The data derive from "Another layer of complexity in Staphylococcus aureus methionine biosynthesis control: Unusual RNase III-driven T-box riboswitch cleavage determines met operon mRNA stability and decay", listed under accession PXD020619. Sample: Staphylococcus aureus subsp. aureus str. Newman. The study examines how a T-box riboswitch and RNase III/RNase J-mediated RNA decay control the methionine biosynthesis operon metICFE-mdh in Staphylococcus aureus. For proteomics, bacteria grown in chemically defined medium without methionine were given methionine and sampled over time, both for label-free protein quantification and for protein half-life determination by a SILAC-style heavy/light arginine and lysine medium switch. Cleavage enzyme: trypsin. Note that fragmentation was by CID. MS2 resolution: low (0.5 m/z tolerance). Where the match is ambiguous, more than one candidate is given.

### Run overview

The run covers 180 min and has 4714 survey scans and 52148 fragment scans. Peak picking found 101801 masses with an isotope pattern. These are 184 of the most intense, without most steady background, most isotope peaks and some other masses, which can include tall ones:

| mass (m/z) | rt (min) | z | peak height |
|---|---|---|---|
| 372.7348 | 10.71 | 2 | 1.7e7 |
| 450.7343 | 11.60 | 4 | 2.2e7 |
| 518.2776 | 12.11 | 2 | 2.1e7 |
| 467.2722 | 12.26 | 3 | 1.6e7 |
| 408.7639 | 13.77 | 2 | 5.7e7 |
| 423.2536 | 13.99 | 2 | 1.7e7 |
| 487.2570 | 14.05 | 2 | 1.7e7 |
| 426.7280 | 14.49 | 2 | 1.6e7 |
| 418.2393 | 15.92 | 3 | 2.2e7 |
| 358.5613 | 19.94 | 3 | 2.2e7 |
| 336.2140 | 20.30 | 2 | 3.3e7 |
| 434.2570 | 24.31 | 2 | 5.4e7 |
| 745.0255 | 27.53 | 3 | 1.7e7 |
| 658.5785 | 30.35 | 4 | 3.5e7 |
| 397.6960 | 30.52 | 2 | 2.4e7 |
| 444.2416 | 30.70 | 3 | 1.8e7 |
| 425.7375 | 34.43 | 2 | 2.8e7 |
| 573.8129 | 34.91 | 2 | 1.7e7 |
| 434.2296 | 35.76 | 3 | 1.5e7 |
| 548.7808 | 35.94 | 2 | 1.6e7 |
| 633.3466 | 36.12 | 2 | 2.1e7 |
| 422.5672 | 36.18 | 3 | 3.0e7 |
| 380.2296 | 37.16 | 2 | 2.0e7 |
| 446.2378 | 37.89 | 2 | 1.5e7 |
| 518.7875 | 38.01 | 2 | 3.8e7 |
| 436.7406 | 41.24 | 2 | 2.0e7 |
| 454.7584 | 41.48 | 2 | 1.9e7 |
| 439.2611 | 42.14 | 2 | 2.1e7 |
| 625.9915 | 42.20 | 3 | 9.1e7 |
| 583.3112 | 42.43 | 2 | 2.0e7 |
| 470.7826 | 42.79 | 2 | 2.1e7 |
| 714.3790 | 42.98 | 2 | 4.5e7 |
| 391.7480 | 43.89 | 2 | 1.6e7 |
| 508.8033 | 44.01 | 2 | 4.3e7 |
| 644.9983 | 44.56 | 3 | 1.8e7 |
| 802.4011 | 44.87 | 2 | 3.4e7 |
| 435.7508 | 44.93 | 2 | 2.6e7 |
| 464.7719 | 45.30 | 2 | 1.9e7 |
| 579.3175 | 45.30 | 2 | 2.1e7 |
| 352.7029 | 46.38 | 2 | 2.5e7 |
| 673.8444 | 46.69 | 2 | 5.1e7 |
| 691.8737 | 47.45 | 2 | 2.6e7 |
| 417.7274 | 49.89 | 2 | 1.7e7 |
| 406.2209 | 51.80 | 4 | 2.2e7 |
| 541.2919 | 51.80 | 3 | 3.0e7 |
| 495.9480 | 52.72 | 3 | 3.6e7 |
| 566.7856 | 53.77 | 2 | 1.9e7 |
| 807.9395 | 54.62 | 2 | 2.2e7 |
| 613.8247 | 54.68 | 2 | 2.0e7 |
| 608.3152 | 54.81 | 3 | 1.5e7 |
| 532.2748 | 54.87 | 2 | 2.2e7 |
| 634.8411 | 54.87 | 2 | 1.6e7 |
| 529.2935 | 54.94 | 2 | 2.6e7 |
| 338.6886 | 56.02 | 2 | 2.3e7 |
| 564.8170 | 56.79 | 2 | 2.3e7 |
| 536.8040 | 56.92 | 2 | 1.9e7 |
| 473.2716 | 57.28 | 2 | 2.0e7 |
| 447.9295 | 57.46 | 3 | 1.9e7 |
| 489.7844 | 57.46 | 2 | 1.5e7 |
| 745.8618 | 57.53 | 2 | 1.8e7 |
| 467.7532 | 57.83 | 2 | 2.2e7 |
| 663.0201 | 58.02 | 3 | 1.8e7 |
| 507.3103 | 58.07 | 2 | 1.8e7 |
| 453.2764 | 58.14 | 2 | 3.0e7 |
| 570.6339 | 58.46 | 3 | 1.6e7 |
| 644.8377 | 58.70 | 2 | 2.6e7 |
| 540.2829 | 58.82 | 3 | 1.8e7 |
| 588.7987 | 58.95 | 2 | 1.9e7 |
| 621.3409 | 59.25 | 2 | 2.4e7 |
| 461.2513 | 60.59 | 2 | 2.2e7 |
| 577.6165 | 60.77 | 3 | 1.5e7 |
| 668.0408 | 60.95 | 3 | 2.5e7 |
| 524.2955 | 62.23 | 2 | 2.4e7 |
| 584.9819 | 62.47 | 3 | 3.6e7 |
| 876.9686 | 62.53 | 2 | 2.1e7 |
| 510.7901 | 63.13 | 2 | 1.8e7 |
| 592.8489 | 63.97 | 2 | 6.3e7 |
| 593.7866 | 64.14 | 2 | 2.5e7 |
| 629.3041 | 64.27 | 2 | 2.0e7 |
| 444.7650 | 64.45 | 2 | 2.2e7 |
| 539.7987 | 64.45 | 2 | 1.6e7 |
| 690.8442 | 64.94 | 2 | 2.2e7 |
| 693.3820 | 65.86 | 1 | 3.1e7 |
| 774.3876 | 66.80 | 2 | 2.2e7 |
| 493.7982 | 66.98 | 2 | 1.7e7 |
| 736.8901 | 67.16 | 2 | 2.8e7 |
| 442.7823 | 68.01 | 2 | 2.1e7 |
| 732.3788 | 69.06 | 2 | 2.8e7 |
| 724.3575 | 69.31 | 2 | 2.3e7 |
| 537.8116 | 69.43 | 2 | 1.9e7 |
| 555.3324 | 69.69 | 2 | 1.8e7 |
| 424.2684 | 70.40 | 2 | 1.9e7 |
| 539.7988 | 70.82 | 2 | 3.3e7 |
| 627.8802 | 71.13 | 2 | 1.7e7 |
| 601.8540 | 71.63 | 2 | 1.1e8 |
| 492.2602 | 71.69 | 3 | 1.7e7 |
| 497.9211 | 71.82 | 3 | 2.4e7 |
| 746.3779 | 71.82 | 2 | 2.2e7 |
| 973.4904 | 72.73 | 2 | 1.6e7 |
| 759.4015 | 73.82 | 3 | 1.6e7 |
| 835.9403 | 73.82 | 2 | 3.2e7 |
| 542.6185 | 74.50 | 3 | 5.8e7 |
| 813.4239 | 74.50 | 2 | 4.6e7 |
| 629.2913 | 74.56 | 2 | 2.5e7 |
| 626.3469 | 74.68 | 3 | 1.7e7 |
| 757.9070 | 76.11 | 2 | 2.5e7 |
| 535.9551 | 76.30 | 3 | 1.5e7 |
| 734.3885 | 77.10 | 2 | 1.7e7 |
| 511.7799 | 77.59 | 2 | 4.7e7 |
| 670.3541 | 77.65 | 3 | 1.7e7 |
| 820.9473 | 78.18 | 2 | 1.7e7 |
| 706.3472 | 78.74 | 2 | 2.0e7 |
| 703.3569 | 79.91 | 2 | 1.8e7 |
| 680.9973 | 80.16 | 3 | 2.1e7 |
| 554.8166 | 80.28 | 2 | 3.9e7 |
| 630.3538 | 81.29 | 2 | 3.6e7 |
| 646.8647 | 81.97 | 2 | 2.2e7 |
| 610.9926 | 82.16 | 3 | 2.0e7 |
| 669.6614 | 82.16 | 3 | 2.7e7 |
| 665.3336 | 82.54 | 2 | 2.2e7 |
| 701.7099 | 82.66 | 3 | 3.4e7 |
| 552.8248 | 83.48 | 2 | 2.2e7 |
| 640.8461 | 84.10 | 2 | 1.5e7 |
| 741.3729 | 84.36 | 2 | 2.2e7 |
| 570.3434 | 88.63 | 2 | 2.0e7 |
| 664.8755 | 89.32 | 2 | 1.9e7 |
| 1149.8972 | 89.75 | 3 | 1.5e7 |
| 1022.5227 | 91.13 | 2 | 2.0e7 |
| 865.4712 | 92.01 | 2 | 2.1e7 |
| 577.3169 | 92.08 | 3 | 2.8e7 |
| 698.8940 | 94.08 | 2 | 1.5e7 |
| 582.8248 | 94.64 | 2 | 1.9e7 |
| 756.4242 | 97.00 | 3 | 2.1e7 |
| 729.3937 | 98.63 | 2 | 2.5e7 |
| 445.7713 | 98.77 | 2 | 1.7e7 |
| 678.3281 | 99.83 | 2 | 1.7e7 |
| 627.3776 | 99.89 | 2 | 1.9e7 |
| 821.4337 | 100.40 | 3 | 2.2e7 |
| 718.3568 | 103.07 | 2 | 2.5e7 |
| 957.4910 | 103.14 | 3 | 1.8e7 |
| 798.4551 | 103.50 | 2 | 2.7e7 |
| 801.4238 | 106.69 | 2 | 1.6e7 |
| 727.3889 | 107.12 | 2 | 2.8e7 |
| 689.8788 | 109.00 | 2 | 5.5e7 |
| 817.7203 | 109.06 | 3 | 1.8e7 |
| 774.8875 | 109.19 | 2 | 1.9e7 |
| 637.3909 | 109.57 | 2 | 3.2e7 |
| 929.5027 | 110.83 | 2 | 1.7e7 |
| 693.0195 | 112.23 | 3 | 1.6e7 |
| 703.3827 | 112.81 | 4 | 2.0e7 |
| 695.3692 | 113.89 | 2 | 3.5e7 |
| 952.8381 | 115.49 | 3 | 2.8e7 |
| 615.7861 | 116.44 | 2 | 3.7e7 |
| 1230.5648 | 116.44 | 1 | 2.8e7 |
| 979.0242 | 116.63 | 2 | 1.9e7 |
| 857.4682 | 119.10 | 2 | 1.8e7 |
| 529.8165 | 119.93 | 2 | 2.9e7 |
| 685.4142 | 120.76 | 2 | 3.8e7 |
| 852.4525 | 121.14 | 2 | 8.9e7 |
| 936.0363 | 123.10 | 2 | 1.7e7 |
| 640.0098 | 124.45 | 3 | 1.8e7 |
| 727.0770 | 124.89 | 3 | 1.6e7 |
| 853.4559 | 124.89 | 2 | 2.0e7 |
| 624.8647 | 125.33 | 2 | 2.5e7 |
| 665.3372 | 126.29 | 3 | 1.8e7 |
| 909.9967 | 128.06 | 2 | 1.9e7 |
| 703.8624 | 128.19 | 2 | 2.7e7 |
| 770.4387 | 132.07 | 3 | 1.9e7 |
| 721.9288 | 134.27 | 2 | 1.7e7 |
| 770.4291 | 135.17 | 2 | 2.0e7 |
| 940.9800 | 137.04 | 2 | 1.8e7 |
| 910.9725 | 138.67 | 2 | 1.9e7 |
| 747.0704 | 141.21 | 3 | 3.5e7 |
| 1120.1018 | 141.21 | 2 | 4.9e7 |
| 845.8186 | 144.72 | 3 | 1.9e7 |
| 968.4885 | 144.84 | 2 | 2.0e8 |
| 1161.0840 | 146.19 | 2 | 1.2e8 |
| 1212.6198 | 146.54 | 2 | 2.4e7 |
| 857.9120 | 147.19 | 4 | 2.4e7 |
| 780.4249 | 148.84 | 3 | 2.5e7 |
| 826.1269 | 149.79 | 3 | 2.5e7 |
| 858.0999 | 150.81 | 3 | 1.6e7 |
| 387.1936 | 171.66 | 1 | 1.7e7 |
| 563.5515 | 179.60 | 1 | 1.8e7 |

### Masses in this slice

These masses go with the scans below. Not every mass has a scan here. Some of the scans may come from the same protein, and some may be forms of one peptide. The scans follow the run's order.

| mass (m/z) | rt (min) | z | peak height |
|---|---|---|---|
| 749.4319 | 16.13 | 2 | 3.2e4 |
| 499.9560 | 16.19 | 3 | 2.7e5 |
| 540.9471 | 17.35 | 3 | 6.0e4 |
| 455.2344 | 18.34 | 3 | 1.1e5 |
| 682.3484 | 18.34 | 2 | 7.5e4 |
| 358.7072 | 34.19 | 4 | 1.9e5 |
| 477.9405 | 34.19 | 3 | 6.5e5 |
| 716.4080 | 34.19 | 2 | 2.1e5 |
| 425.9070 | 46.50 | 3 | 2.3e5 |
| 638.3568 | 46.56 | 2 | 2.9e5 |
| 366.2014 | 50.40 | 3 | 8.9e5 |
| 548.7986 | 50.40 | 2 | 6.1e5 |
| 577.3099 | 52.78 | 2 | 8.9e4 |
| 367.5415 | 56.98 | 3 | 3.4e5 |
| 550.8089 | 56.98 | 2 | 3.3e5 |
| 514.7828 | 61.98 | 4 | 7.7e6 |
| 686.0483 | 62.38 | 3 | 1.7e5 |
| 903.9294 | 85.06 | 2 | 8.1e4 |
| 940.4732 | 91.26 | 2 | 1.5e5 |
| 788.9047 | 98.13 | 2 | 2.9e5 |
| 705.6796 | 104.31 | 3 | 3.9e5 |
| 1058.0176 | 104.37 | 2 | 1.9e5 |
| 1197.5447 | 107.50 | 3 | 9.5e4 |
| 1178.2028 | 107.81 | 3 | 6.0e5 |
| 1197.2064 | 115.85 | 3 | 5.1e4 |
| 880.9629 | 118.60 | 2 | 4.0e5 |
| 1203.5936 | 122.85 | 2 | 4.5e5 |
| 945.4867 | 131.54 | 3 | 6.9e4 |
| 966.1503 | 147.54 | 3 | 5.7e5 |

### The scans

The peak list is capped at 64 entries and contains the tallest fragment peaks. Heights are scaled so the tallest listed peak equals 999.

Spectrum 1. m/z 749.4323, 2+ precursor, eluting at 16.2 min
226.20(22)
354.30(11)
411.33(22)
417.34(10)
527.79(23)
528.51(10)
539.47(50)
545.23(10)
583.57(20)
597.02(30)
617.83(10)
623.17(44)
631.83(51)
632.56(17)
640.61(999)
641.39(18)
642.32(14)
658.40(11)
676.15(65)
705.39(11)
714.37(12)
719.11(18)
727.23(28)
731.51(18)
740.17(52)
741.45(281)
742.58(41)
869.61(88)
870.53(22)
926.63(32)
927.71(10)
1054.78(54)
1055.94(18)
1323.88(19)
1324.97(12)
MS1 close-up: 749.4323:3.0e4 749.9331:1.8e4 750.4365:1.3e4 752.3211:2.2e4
Fragment assignments:
417.34	y3
741.45	y6
869.61	y7
1054.78	y8
527.79	y8++
640.61	y10++
676.15	y11++
1323.88	b11
742.58	y6 iso1
870.53	y7 iso1
1055.94	y8 iso1
1324.97	b11 iso1
First choice: FAPQK(cam)KPVQIER
Posterior probability: 40%
Close rivals: FAPQKK(cam)PVQIER (confidence 30%); anything else (confidence 30%)
From: Glutathione peroxidase homolog BsaA (bsaA, P64290), if the peptide is right

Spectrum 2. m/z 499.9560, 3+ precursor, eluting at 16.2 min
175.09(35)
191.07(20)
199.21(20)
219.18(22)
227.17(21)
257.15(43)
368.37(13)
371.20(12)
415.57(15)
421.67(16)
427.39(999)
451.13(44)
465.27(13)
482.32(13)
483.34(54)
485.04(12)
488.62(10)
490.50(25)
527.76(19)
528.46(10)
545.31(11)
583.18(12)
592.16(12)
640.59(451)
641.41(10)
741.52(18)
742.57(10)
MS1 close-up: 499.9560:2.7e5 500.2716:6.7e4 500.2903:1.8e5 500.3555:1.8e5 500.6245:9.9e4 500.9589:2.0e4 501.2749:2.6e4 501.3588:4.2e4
Fragment assignments:
175.09	y1
640.59	y10++
427.39	y10+++
451.13	y11+++
219.18	b2
First choice: FAPQKK(cam)PVQIER
Posterior probability: 40%
Close rivals: FAPQK(cam)KPVQIER (confidence 35%); anything else (confidence 25%)
From: Glutathione peroxidase homolog BsaA (bsaA, P64290), if the peptide is right

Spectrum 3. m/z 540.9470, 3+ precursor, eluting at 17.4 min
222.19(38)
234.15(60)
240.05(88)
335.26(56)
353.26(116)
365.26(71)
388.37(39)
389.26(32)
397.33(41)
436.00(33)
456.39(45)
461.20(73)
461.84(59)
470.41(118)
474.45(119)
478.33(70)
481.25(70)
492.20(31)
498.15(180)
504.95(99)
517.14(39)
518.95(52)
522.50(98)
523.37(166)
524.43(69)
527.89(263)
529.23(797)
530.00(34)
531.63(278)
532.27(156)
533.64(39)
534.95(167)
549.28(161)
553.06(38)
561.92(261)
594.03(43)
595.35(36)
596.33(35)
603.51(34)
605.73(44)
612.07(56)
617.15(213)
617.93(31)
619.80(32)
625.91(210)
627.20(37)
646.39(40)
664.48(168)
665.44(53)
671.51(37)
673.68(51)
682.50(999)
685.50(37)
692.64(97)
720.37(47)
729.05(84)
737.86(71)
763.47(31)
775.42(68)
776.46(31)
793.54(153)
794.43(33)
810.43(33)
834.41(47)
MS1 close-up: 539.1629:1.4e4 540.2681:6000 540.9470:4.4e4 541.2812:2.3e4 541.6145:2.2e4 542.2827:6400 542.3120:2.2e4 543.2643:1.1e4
Fragment assignments:
234.15	y2
365.26	y3
478.33	y4
549.28	y5
664.48	y6
793.54	y7
397.33	y7++
504.95	y9++
561.92	y10++
625.91	y11++
682.50	y12++
498.15	y13+++
532.27	y5-NH3
353.26	b3-H2O
470.41	b8-H2O++
527.89	b9-H2O++
729.05	b13-H2O++
240.05	y4++ or b2-H2O
665.44	y6 iso1
794.43	y7 iso1
First choice: EKLQNSKEDALMSK
Posterior probability: 99%
Close rivals: -
From: DNA polymerase I (polA, A0A0H3K8Y7)

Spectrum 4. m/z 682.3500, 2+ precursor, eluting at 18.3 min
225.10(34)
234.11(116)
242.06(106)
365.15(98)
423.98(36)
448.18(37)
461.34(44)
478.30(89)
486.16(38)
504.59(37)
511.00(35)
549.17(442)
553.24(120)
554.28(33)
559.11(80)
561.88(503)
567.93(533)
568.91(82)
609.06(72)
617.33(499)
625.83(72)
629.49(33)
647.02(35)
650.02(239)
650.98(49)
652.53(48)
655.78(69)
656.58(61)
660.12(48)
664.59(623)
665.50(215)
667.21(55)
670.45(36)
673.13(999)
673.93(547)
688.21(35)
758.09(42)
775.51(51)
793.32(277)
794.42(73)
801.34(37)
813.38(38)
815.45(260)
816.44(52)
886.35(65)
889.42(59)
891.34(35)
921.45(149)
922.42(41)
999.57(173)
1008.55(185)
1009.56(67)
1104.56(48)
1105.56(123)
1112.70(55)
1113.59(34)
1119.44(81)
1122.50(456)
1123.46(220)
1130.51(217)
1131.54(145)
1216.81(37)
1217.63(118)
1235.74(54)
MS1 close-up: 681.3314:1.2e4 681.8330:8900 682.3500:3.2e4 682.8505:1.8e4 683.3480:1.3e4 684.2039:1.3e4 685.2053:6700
Against scan 3, this peptide measures about 257.13 Da lighter. The peaks in common include that scan's y2, y3, y4, y5, y6, y7, y10++ and y11++.
Fragment assignments:
234.11	y2
365.15	y3
478.30	y4
549.17	y5
664.59	y6
793.32	y7
921.45	y8
1008.55	y9
1122.50	y10
561.88	y10++
625.83	y11++
242.06	b2
815.45	b7
886.35	b8
999.57	b9
1130.51	b10
1217.63	b11
1104.56	y10-H2O
1105.56	y10-NH3
225.10	b2-NH3
553.24	b5-H2O
673.13	precursor-H2O++
665.50	y6 iso1
794.42	y7 iso1
816.44	b7 iso1
922.42	y8 iso1
1009.56	y9 iso1
1123.46	y10 iso1
1131.54	b10 iso1
First choice: LQNSKEDALMSK
Posterior probability: 99%
Close rivals: -
From: DNA polymerase I (polA, A0A0H3K8Y7)

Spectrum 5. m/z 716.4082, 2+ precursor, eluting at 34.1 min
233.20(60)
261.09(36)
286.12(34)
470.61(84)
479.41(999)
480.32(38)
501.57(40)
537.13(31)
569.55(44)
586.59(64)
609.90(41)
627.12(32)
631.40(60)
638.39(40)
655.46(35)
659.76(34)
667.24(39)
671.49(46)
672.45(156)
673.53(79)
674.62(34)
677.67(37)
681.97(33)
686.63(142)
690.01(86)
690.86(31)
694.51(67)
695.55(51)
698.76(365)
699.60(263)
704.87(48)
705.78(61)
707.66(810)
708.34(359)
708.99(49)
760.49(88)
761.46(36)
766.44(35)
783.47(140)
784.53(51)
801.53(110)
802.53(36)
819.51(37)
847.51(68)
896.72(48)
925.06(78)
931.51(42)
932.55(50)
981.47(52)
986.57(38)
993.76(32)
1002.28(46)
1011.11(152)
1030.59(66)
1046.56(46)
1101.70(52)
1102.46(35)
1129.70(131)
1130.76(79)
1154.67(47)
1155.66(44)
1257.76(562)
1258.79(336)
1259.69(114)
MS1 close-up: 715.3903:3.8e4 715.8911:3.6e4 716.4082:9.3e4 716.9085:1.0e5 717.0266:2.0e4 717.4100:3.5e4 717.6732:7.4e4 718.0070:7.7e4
Fragment assignments:
672.45	y6
801.53	y7
479.41	y8++
586.59	y10++
261.09	b2
631.40	b5
760.49	b6
931.51	b8
1030.59	b9
1129.70	b10
1257.76	b11
655.46	y6-NH3
783.47	y7-H2O
470.61	y8-H2O++
1154.67	y10-NH3
233.20	a2
1101.70	a10
707.66	precursor-H2O++
708.34	precursor-NH3++
673.53	y6 iso1
761.46	b6 iso1
802.53	y7 iso1
1130.76	b10 iso1
1258.79	b11 iso1
First choice: FLVDREGNVVKR
Posterior probability: 99%
Close rivals: -
From: Glutathione peroxidase homolog BsaA (bsaA, P64290)

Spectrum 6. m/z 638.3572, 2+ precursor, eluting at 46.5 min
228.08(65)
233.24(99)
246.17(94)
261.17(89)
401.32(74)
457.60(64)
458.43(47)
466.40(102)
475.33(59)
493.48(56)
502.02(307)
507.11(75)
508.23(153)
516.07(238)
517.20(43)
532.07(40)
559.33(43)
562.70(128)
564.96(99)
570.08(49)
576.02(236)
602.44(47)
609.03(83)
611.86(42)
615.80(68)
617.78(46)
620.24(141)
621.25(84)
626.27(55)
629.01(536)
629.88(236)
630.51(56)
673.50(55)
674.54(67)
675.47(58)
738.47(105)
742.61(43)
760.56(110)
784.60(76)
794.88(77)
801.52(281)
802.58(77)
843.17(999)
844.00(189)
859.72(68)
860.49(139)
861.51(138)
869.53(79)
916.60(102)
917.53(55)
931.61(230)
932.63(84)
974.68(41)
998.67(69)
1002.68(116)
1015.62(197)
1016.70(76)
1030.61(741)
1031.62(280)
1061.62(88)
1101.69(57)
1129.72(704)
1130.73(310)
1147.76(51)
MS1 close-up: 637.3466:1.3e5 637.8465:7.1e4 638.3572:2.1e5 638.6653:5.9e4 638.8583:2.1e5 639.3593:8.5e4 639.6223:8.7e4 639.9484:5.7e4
Compared with scan 5, the neutral mass is about 156.10 Da lighter. The peaks in common include scan 5's b2, b6, b8, b9 and b10. Shifted by that mass, divided by the ion's charge: scan 5's b5 to 475.33 (b4 here), y8++ to 401.32 (y7++ here).
Fragment assignments:
246.17	y2
801.52	y7
401.32	y7++
916.60	y8
1015.62	y9
564.96	y10++
261.17	b2
475.33	b4
760.56	b6
931.61	b8
466.40	b8++
1030.61	b9
516.07	b9++
1129.72	b10
784.60	y7-NH3
998.67	y9-NH3
742.61	b6-H2O
233.24	a2
1101.69	a10
629.01	precursor-H2O++
802.58	y7 iso1
917.53	y8 iso1
932.63	b8 iso1
1016.70	y9 iso1
1031.62	b9 iso1
1130.73	b10 iso1
First choice: FLVDREGNVVK
Posterior probability: 99%
Close rivals: -
From: Glutathione peroxidase homolog BsaA (bsaA, P64290)

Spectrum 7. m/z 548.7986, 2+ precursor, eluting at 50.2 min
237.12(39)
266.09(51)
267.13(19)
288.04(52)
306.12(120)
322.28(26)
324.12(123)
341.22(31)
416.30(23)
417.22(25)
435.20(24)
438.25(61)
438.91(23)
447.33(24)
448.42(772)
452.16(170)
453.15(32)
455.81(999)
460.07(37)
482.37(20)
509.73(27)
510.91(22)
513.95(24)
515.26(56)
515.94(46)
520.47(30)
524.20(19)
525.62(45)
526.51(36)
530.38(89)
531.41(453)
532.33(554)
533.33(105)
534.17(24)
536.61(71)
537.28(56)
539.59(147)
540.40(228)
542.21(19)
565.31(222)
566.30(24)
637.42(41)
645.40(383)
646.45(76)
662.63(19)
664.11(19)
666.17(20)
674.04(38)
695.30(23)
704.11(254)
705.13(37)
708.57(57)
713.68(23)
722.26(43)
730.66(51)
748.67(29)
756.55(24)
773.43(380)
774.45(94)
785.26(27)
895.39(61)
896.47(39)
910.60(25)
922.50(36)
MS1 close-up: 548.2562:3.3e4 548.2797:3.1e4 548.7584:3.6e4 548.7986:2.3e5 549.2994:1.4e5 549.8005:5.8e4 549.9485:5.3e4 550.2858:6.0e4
Fragment assignments:
322.28	y2
532.33	y4
645.40	y5
773.43	y6
910.60	y7
455.81	y7++
324.12	b3
452.16	b4
565.31	b5
922.50	b8
417.22	y3-H2O
515.26	y4-NH3
306.12	b3-H2O
537.28	a5
539.59	precursor-H2O++
453.15	b4 iso1
533.33	y4 iso1
566.30	b5 iso1
646.45	y5 iso1
774.45	y6 iso1
First choice: GEHQLPLFR
Posterior probability: 99%
Close rivals: -
From: Glutathione peroxidase homolog BsaA (bsaA, P64290)

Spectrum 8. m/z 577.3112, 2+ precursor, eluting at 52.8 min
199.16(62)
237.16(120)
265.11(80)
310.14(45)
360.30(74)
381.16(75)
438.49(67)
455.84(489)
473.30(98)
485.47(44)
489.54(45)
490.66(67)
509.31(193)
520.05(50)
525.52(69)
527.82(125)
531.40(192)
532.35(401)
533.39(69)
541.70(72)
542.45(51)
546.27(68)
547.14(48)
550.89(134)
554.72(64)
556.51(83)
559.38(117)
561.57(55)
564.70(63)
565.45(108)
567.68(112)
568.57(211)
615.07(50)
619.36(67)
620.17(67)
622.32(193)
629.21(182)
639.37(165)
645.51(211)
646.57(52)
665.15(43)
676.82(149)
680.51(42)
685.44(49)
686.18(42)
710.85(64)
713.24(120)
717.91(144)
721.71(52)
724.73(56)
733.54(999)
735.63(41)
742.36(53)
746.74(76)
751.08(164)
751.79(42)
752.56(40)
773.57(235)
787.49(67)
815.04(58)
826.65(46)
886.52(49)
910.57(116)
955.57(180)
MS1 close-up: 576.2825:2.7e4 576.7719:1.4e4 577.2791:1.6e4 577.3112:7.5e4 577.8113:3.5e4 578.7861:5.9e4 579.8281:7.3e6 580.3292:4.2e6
Compared with scan 7, this peptide measures about 57.03 Da heavier. The peaks in common include scan 7's y4, y5, y6, y7 and y7++. Moved by the same mass: scan 7's b3 to 381.16, b4 to 509.31, b5 to 622.32.
Fragment assignments:
532.35	y4
645.51	y5
773.57	y6
910.57	y7
455.84	y7++
381.16	b3
509.31	b4
622.32	b5
568.57	precursor-H2O++
533.39	y4 iso1
646.57	y5 iso1
First choice: (cam)-GEHQLPLFR
Posterior probability: 70%
Close rivals: GE(cam)HQLPLFR (confidence 10%); anything else (confidence 20%)
From: Glutathione peroxidase homolog BsaA (bsaA, P64290), if the peptide is right

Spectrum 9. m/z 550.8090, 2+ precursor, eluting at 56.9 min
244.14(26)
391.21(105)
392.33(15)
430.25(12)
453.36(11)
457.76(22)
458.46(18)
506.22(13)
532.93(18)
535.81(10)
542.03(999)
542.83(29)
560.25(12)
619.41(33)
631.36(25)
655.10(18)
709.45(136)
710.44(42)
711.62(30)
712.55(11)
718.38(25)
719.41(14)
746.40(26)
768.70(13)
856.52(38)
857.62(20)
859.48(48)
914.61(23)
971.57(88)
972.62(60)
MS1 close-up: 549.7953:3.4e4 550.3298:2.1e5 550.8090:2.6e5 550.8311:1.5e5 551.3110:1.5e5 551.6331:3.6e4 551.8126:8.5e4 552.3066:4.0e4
Fragment assignments:
631.36	y5
746.40	y6
859.48	y7
542.03	precursor-H2O++
First choice: QLLDAYHIK
Posterior probability: 99%
Close rivals: -
From: DNA polymerase I (polA, A0A0H3K8Y7)

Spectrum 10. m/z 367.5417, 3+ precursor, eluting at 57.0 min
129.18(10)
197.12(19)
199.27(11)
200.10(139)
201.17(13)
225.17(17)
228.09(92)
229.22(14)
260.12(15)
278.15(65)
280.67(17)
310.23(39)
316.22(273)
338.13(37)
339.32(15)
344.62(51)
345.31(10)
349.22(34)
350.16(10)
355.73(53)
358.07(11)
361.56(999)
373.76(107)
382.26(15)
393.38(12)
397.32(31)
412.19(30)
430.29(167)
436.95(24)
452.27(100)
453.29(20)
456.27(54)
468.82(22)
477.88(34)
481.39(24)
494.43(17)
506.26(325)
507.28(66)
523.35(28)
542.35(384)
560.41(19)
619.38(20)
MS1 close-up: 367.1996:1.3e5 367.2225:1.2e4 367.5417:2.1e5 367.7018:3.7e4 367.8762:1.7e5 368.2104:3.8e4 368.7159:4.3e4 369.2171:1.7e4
Fragment assignments:
397.32	y3
316.22	y5++
373.76	y6++
430.29	y7++
338.13	b3-NH3
452.27	b4-H2O
523.35	b5-H2O
468.82	b8-H2O++
361.56	precursor-H2O+++
453.29	b4-H2O iso1
First choice: QLLDAYHIK
Posterior probability: 99%
Close rivals: -
From: DNA polymerase I (polA, A0A0H3K8Y7)

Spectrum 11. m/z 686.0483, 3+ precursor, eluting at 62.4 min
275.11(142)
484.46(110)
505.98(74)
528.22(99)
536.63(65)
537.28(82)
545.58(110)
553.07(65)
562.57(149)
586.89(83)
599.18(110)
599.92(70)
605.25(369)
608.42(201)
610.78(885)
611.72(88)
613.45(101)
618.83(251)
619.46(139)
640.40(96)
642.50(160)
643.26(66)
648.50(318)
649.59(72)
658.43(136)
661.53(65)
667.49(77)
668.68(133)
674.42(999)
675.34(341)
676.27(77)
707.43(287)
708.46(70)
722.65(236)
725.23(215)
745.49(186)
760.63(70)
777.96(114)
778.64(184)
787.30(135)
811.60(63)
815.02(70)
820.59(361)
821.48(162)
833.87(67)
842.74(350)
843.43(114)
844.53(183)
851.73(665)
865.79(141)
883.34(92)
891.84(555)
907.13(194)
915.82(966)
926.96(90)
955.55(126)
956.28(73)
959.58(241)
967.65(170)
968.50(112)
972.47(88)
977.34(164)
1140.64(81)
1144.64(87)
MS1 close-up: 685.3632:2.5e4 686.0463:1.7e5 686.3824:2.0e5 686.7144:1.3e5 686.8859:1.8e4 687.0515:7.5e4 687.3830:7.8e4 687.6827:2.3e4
Fragment assignments:
275.11	y3
537.28	y5
608.42	y6
707.43	y7
820.59	y8
967.65	y9
553.07	y10++
658.43	y12++
722.65	y13++
787.30	y14++
851.73	y15++
915.82	y16++
610.78	y16+++
972.47	y17++
648.50	y17+++
613.45	b5
545.58	b9++
725.23	b12++
760.63	b13++
833.87	b14++
891.84	b15++
926.96	b16++
955.55	b17++
842.74	y15-H2O++
536.63	b9-H2O++
484.46	b4 or y9++
618.83	b10++ or b16+++
708.46	y7 iso1
821.48	y8 iso1
968.50	y9 iso1
First choice: ILKEEKPNHFLVAFDAGK
Posterior probability: 99%
Close rivals: -
From: DNA polymerase I (polA, A0A0H3K8Y7)

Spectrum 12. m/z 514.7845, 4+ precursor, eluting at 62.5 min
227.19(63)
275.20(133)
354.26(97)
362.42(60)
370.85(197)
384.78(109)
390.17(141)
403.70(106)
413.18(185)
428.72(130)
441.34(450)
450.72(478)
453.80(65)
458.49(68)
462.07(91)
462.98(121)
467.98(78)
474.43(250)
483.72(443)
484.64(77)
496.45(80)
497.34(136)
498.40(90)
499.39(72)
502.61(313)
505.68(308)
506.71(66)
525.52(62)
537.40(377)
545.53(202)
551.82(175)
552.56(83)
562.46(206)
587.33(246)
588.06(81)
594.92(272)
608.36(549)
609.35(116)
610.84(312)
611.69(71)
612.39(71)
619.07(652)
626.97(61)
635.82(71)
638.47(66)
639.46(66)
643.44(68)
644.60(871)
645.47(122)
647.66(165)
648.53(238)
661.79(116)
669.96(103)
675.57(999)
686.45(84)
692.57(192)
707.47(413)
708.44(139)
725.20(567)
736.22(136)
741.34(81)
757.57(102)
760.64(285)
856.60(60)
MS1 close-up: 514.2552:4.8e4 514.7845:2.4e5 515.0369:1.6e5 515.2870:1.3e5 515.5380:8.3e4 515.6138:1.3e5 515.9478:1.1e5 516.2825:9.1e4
The same neutral mass as scan 11, at another charge and at about the same time. Recurring here: that scan's b9++, b12++, b13++, y3, y5, y6, y7 and y16+++.
Fragment assignments:
275.20	y3
390.17	y4
537.40	y5
608.36	y6
707.47	y7
354.26	y7++
610.84	y16+++
227.19	b2
741.34	b6
545.53	b9++
619.07	b10++
413.18	b10+++
675.57	b11++
450.72	b11+++
725.20	b12++
760.64	b13++
609.35	y6 iso1
708.44	y7 iso1
First choice: ILKEEKPNHFLVAFDAGK
Posterior probability: 99%
Close rivals: -
From: DNA polymerase I (polA, A0A0H3K8Y7)

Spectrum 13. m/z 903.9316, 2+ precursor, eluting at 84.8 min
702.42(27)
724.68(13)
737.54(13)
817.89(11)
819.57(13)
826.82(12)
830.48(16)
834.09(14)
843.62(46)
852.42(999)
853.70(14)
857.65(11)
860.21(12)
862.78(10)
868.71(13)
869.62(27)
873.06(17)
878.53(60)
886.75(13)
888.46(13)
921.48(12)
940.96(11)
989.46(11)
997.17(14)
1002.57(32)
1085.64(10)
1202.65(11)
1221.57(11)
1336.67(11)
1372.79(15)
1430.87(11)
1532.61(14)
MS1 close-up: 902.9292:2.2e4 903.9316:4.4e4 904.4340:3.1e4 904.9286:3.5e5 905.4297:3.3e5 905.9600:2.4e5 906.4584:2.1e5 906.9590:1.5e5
Fragment assignments:
869.62	b8-H2O
First choice: GVTDVDHYTPDFIAEK
Posterior probability: 90%
Close rivals: -
From: DNA polymerase I (polA, A0A0H3K8Y7)

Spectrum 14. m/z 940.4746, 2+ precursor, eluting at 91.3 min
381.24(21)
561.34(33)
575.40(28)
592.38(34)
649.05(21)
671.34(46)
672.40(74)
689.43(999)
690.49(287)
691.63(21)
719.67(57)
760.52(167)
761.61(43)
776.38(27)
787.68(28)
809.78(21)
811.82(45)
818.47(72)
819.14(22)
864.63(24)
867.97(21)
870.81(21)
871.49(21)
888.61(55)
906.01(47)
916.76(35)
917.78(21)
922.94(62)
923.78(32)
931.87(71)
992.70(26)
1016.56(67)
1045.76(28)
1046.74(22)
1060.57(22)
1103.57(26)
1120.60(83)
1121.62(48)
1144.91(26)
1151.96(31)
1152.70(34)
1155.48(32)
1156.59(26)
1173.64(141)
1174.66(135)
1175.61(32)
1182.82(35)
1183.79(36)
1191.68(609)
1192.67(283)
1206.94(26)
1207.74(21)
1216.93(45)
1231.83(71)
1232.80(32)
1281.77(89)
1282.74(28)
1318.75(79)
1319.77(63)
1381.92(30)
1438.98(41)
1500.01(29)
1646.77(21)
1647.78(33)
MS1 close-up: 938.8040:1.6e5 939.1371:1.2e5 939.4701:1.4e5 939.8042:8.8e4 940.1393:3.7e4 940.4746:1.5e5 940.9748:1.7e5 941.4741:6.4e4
Fragment assignments:
381.24	y3
592.38	y5
689.43	y6
760.52	y7
888.61	y8
1016.56	y9
1231.83	y11
1318.75	y12
818.47	y15++
864.63	b8
992.70	b9
1120.60	b10
1191.68	b11
1646.77	b15
575.40	y5-NH3
672.40	y6-NH3
871.49	y8-NH3
1103.57	b10-NH3
1173.64	b11-H2O
690.49	y6 iso1
761.61	y7 iso1
1121.62	b10 iso1
1192.67	b11 iso1
1232.80	y11 iso1
1319.77	y12 iso1
First choice: MLFGLSSQQQAPPNFSK
Posterior probability: 99%
Close rivals: -
From: D-serine/D-alanine/glycine transporter (aapA, A0A0H3KDA1)

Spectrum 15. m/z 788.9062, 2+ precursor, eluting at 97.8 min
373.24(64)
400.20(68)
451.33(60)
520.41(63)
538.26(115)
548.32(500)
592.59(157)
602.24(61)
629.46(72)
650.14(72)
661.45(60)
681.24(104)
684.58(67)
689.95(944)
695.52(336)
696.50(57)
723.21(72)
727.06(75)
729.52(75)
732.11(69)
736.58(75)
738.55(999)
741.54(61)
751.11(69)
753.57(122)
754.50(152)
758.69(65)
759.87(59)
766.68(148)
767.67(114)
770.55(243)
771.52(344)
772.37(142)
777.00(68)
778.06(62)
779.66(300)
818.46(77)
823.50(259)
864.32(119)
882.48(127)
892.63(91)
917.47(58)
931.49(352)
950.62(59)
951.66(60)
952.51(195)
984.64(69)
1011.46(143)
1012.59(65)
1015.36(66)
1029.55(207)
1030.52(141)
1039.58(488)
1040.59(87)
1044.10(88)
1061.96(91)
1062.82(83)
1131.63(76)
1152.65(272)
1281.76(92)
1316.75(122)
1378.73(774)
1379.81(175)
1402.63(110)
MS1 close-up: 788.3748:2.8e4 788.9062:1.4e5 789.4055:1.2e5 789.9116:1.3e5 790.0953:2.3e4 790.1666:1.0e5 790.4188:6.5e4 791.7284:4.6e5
Fragment assignments:
451.33	y3
548.32	y4
695.52	y5
823.50	y6
952.51	y7
1039.58	y8
1152.65	y9
1281.76	y10
1378.73	y11
689.95	y11++
738.55	y12++
538.26	b5
754.50	b7
882.48	b8
1029.55	b9
1402.63	b12
729.52	y12-H2O++
1011.46	b9-H2O
779.66	precursor-H2O++
696.50	y5 iso1
1030.52	b9 iso1
1040.59	y8 iso1
1379.81	y11 iso1
First choice: TPPELSEQFPYIR
Posterior probability: 99%
Close rivals: -
From: DNA polymerase I (polA, A0A0H3K8Y7)

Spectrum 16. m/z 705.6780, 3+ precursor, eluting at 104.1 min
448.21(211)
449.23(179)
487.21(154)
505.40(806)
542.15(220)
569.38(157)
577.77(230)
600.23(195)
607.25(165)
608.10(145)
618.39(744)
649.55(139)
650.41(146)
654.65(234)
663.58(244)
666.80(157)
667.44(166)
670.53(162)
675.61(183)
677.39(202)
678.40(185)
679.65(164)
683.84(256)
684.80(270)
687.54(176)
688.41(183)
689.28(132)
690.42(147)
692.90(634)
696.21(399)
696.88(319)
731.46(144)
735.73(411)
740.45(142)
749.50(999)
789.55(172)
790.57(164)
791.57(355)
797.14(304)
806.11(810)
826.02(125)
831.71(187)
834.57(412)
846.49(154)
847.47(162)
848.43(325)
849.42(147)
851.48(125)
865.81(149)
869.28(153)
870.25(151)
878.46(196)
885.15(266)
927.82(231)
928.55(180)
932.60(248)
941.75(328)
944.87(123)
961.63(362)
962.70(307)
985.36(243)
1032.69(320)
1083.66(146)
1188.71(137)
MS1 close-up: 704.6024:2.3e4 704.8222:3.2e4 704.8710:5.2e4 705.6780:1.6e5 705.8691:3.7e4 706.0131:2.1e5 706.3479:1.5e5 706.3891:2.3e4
Fragment assignments:
505.40	y5
618.39	y6
731.46	y7
846.49	y8
961.63	y9
1032.69	y10
677.39	b5
791.57	b6
1083.66	b8
577.77	b9++
692.90	b11++
749.50	b12++
806.11	b13++
885.15	b15++
941.75	b16++
985.36	b17++
740.45	b12-H2O++
797.14	b13-H2O++
First choice: RYELDNYEADDIIGTLSK
Posterior probability: 99%
Close rivals: -
From: DNA polymerase I (polA, A0A0H3K8Y7)

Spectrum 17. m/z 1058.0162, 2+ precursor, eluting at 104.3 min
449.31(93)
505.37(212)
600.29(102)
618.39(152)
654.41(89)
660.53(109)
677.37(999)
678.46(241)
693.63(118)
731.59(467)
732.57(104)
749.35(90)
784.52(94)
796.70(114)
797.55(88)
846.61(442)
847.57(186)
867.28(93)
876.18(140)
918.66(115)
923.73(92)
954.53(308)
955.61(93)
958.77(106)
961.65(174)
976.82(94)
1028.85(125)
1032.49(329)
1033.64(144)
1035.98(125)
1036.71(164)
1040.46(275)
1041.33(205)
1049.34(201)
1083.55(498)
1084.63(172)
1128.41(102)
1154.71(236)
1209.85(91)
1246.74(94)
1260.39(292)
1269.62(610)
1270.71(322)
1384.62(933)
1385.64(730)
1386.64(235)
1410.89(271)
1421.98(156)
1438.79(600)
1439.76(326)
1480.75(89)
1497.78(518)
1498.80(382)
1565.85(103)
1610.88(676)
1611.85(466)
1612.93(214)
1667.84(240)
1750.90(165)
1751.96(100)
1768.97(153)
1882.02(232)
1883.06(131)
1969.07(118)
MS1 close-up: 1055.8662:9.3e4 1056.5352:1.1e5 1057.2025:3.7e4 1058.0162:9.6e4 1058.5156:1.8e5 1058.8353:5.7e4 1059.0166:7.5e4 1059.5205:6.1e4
Same neutral mass as scan 16, at another charge and at about the same time. Shared peaks include scan 16's b5, b8, y5, y6, y7, y8, y9 and y10.
Fragment assignments:
505.37	y5
618.39	y6
731.59	y7
846.61	y8
961.65	y9
1032.49	y10
1438.79	y13
449.31	b3
677.37	b5
954.53	b7
1083.55	b8
1154.71	b9
1269.62	b10
1384.62	b11
1497.78	b12
1610.88	b13
1667.84	b14
1768.97	b15
1882.02	b16
1969.07	b17
660.53	b5-NH3
1480.75	b12-NH3
1750.90	b15-H2O
1049.34	precursor-H2O++
678.46	b5 iso1
732.57	y7 iso1
847.57	y8 iso1
955.61	b7 iso1
1033.64	y10 iso1
1084.63	b8 iso1
1270.71	b10 iso1
1385.64	b11 iso1
1439.76	y13 iso1
1498.80	b12 iso1
1611.85	b13 iso1
1751.96	b15-H2O iso1
1883.06	b16 iso1
First choice: RYELDNYEADDIIGTLSK
Posterior probability: 99%
Close rivals: -
From: DNA polymerase I (polA, A0A0H3K8Y7)

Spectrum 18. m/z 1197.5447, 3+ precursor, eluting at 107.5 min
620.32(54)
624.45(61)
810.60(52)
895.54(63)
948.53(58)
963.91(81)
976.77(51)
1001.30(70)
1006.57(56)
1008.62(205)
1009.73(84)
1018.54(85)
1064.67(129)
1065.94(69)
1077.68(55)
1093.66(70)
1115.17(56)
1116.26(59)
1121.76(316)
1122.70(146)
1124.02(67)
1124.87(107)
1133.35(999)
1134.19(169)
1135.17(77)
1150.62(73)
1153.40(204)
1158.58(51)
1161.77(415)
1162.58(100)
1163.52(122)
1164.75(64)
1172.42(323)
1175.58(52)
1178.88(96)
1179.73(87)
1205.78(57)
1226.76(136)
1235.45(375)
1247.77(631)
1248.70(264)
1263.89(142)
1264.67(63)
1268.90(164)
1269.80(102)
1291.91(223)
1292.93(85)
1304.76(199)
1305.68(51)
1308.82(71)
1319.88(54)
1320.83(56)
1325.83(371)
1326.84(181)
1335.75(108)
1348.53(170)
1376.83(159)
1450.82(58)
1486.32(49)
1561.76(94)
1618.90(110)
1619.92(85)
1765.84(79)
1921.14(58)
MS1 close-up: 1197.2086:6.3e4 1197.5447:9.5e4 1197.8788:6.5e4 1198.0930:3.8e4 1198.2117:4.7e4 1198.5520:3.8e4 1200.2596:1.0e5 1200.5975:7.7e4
Fragment assignments:
620.32	y5
1006.57	y9
1093.66	y10
1150.62	y11
1247.77	y12
624.45	y12++
1376.83	y13
1561.76	y15
1618.90	y16
1765.84	y17
1133.35	y21++
1235.45	y23++
1291.91	y24++
1348.53	y25++
1172.42	b20++
1450.82	b26++
1486.32	b27++
1161.77	b10-H2O
1308.82	b11-H2O
1162.58	b10-H2O iso1
1248.70	y12 iso1
1619.92	y16 iso1
First choice: YK(cm)DQGFVILGFPC(cam)NQFGGQEPGSGEEAAQNC(cam)K
Posterior probability: 30%
Close rivals: anything else (confidence 70%)
From: Glutathione peroxidase homolog BsaA (bsaA, P64290), if the peptide is right

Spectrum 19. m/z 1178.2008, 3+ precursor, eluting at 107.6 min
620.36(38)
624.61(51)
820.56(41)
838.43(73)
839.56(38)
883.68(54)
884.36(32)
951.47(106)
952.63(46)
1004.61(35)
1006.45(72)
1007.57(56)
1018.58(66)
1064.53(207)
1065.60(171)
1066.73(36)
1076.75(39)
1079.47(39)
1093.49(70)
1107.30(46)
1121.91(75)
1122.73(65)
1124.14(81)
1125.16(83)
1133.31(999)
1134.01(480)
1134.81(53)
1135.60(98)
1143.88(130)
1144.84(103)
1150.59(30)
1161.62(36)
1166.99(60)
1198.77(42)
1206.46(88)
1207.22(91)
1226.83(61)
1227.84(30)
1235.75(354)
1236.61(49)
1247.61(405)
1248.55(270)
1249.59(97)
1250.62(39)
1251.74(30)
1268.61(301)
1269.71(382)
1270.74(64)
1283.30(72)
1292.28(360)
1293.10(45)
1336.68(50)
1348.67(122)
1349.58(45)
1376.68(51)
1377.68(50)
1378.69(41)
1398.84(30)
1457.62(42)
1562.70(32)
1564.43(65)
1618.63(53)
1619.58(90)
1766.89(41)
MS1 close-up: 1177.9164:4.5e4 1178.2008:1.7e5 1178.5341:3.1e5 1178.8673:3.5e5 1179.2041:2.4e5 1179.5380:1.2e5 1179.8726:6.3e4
Fragment assignments:
620.36	y5
1006.45	y9
1093.49	y10
1150.59	y11
1247.61	y12
1376.68	y13
1618.63	y16
883.68	y17++
1004.61	y19++
1133.31	y21++
1206.46	y22++
838.43	b7
951.47	b8
1064.53	b9
1268.61	b11
1143.88	b20++
1124.14	y31+++ or y21-H2O++
839.56	b7 iso1
952.63	b8 iso1
1007.57	y9 iso1
1065.60	b9 iso1
1248.55	y12 iso1
1377.68	y13 iso1
First choice: YKDQGFVILGFPC(cam)NQFGGQEPGSGEEAAQNC(cam)K
Posterior probability: 99%
Close rivals: -
From: Glutathione peroxidase homolog BsaA (bsaA, P64290)

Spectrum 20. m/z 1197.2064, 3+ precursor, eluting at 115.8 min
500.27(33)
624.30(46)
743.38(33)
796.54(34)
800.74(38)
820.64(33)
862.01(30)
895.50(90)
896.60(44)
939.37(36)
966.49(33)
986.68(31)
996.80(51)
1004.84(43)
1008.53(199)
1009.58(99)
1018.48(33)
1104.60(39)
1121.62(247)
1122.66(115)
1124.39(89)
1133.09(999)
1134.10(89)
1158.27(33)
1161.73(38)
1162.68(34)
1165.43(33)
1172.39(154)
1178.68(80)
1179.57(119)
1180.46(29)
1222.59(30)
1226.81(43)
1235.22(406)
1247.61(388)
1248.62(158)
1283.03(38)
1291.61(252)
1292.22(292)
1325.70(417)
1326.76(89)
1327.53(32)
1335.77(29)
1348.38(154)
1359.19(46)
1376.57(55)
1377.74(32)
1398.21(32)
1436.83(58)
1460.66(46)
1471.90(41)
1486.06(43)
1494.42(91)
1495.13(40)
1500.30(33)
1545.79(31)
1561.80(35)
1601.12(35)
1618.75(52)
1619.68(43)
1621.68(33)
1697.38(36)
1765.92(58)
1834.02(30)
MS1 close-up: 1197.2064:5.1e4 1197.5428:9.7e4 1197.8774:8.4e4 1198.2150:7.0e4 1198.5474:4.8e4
Fragment assignments:
1247.61	y12
624.30	y12++
1376.57	y13
1561.80	y15
1618.75	y16
1765.92	y17
1133.09	y21++
1235.22	y23++
1291.61	y24++
1348.38	y25++
796.54	b6
895.50	b7
1008.53	b8
1121.62	b9
1178.68	b10
1325.70	b11
986.68	b16++
1172.39	b20++
1104.60	b9-NH3
1161.73	b10-NH3
896.60	b7 iso1
1009.58	b8 iso1
1122.66	b9 iso1
1162.68	b10-NH3 iso1
1248.62	y12 iso1
1326.76	b11 iso1
1377.74	y13 iso1
1619.68	y16 iso1
First choice: (cam)-YKDQGFVILGFPC(cam)NQFGGQEPGSGEEAAQNC(cam)K
Posterior probability: 45%
Close rivals: YK(cam)DQGFVILGFPC(cam)NQFGGQEPGSGEEAAQNC(cam)K (confidence 15%); YKD(cam)QGFVILGFPC(cam)NQFGGQEPGSGEEAAQNC(cam)K (confidence 5%); anything else (confidence 35%)
From: Glutathione peroxidase homolog BsaA (bsaA, P64290), if the peptide is right

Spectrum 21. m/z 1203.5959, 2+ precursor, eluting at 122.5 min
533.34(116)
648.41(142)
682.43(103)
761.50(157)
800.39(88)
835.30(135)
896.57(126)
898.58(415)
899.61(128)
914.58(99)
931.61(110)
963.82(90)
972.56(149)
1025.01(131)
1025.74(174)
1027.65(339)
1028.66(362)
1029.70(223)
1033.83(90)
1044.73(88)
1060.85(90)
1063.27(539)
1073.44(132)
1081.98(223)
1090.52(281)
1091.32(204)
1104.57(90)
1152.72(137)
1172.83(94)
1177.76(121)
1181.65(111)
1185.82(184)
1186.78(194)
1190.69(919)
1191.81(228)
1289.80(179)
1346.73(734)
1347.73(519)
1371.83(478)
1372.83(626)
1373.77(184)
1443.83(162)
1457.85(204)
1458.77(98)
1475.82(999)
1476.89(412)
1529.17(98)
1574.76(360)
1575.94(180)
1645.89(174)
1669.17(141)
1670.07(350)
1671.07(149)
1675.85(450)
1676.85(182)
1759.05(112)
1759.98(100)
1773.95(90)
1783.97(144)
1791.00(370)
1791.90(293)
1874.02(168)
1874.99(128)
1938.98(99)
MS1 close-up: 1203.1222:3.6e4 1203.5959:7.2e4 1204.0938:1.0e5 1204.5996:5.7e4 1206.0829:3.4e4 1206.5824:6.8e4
Fragment assignments:
533.34	y5
648.41	y6
761.50	y7
898.58	y8
1027.65	y9
1190.69	y10
1289.80	y11
1346.73	y12
1475.82	y13
1574.76	y14
1675.85	y15
1791.00	y16
1033.83	y18++
1090.52	y19++
931.61	b8
1645.89	b14
1759.05	b15
1874.02	b16
1457.85	y13-H2O
1773.95	y16-NH3
914.58	b8-NH3
899.61	y8 iso1
1191.81	y10 iso1
1347.73	y12 iso1
1476.89	y13 iso1
1575.94	y14 iso1
1676.85	y15 iso1
1759.98	b15 iso1
1791.90	y16 iso1
1874.99	b16 iso1
First choice: LLNQFDTVEGVYEHLDEISGK
Posterior probability: 99%
Close rivals: -
From: DNA polymerase I (polA, A0A0H3K8Y7)

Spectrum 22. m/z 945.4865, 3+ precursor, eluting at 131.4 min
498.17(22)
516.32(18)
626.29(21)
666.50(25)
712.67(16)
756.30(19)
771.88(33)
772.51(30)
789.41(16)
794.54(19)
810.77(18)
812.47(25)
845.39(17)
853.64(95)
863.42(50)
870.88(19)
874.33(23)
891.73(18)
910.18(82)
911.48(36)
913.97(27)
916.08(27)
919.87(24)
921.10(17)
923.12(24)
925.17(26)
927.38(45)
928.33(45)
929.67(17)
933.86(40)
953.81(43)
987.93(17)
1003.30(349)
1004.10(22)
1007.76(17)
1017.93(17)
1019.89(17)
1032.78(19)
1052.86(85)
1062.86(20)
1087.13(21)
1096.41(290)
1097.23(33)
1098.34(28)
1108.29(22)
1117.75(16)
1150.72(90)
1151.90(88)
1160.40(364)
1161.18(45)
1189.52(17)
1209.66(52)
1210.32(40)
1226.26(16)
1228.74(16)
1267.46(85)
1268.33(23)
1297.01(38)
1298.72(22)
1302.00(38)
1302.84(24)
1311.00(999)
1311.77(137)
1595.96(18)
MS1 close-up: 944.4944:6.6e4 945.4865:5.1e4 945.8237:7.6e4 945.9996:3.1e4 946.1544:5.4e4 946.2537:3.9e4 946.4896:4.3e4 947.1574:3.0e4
Fragment assignments:
771.88	y14++
853.64	y15++
910.18	y16++
953.81	y17++
1003.30	y18++
1052.86	y19++
1096.41	y20++
1160.40	y21++
1209.66	y22++
1267.46	y23++
1311.00	y24++
874.33	y24+++
1087.13	y20-H2O++
498.17	b5-H2O
626.29	b6-H2O
812.47	b8-H2O
911.48	b9-H2O
First choice: TISDVQSVVSLYGQSFVKDDVSIYGK
Posterior probability: 90%
Close rivals: -
From: DNA polymerase I (polA, A0A0H3K8Y7)

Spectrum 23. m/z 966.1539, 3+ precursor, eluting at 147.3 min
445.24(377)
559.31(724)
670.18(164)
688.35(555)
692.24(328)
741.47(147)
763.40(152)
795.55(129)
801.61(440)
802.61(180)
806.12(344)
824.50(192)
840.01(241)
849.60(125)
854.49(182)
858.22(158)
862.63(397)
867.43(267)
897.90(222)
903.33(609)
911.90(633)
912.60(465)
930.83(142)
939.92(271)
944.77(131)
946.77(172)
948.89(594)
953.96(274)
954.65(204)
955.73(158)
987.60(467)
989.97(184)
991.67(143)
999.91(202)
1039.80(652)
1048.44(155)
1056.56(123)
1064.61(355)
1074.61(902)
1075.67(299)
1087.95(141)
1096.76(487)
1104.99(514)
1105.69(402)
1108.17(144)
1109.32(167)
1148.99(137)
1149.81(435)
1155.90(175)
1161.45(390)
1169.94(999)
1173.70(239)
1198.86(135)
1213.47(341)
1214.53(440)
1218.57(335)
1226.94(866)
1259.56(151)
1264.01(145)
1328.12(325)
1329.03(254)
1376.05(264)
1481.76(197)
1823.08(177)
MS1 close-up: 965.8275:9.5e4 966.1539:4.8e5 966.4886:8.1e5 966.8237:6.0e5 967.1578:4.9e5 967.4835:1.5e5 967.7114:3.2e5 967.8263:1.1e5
Fragment assignments:
445.24	y4
559.31	y5
688.35	y6
801.61	y7
987.60	y8
1074.61	y9
1173.70	y10
953.96	y16++
763.40	b7
991.67	b9
1105.69	b10
692.24	b12++
1481.76	b13
741.47	b13++
806.12	b14++
862.63	b15++
1823.08	b16
911.90	b16++
1048.44	b18++
1104.99	b19++
1169.94	b20++
1226.94	b21++
1376.05	b24++
1056.56	y9-H2O
944.77	y16-H2O++
946.77	b17-H2O++
1039.80	b18-H2O++
802.61	y7 iso1
1075.67	y9 iso1
First choice: HIVINADDINNYVELVSWLENPNSK
Posterior probability: 99%
Close rivals: -
From: DNA polymerase I (polA, A0A0H3K8Y7)

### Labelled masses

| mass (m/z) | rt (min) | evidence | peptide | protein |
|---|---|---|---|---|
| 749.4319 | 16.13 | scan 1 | FAPQK(cam)KPVQIER (only a guess) | bsaA, if the peptide is right |
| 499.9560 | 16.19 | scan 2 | FAPQKK(cam)PVQIER (only a guess) | bsaA, if the peptide is right |
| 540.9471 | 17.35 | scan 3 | EKLQNSKEDALMSK | polA |
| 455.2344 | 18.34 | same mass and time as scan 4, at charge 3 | LQNSKEDALMSK | polA |
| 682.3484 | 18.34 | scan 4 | LQNSKEDALMSK | polA |
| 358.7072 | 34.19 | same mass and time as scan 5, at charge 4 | FLVDREGNVVKR | bsaA |
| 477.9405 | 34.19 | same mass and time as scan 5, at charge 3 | FLVDREGNVVKR | bsaA |
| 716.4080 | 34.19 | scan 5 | FLVDREGNVVKR | bsaA |
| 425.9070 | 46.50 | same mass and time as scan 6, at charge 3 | FLVDREGNVVK | bsaA |
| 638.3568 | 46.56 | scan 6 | FLVDREGNVVK | bsaA |
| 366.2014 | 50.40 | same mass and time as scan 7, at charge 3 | GEHQLPLFR | bsaA |
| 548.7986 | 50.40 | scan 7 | GEHQLPLFR | bsaA |
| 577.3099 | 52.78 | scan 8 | (cam)-GEHQLPLFR (uncertain) | bsaA, if the peptide is right |
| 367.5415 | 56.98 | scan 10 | QLLDAYHIK | polA |
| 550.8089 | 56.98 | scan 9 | QLLDAYHIK | polA |
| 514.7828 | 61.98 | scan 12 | ILKEEKPNHFLVAFDAGK | polA |
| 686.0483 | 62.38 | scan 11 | ILKEEKPNHFLVAFDAGK | polA |
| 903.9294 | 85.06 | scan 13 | GVTDVDHYTPDFIAEK | polA |
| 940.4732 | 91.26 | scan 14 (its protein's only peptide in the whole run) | MLFGLSSQQQAPPNFSK | aapA (rests on one peptide) |
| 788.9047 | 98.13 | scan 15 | TPPELSEQFPYIR | polA |
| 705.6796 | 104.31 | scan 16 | RYELDNYEADDIIGTLSK | polA |
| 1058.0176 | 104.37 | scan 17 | RYELDNYEADDIIGTLSK | polA |
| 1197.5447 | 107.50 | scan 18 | YK(cm)DQGFVILGFPC(cam)NQFGGQEPGSGEEAAQNC(cam)K (only a guess) | bsaA, if the peptide is right |
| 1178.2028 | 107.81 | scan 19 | YKDQGFVILGFPC(cam)NQFGGQEPGSGEEAAQNC(cam)K | bsaA |
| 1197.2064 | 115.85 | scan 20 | (cam)-YKDQGFVILGFPC(cam)NQFGGQEPGSGEEAAQNC(cam)K (only a guess) | bsaA, if the peptide is right |
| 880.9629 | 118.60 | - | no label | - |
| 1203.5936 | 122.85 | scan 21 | LLNQFDTVEGVYEHLDEISGK | polA |
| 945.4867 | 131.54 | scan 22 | TISDVQSVVSLYGQSFVKDDVSIYGK | polA |
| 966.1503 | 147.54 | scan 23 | HIVINADDINNYVELVSWLENPNSK | polA |

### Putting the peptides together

- Scans 3, 4, 9, 10, 11, 12, 13, 15, 16, 17, 21, 22 and 23: 10 peptides of DNA polymerase I (polA, A0A0H3K8Y7). These scans cover residues 44-61, 79-118, 152-167, 204-224, 228-241, 344-368 and 407-432 of its 876 residues.
- Scans 5, 6, 7 and 19: 4 peptides of Glutathione peroxidase homolog BsaA (bsaA, P64290). These scans cover residues 52-83, 100-108 and 129-140 of its 158 residues. Scans 1, 2, 8, 18 and 20 may belong here too.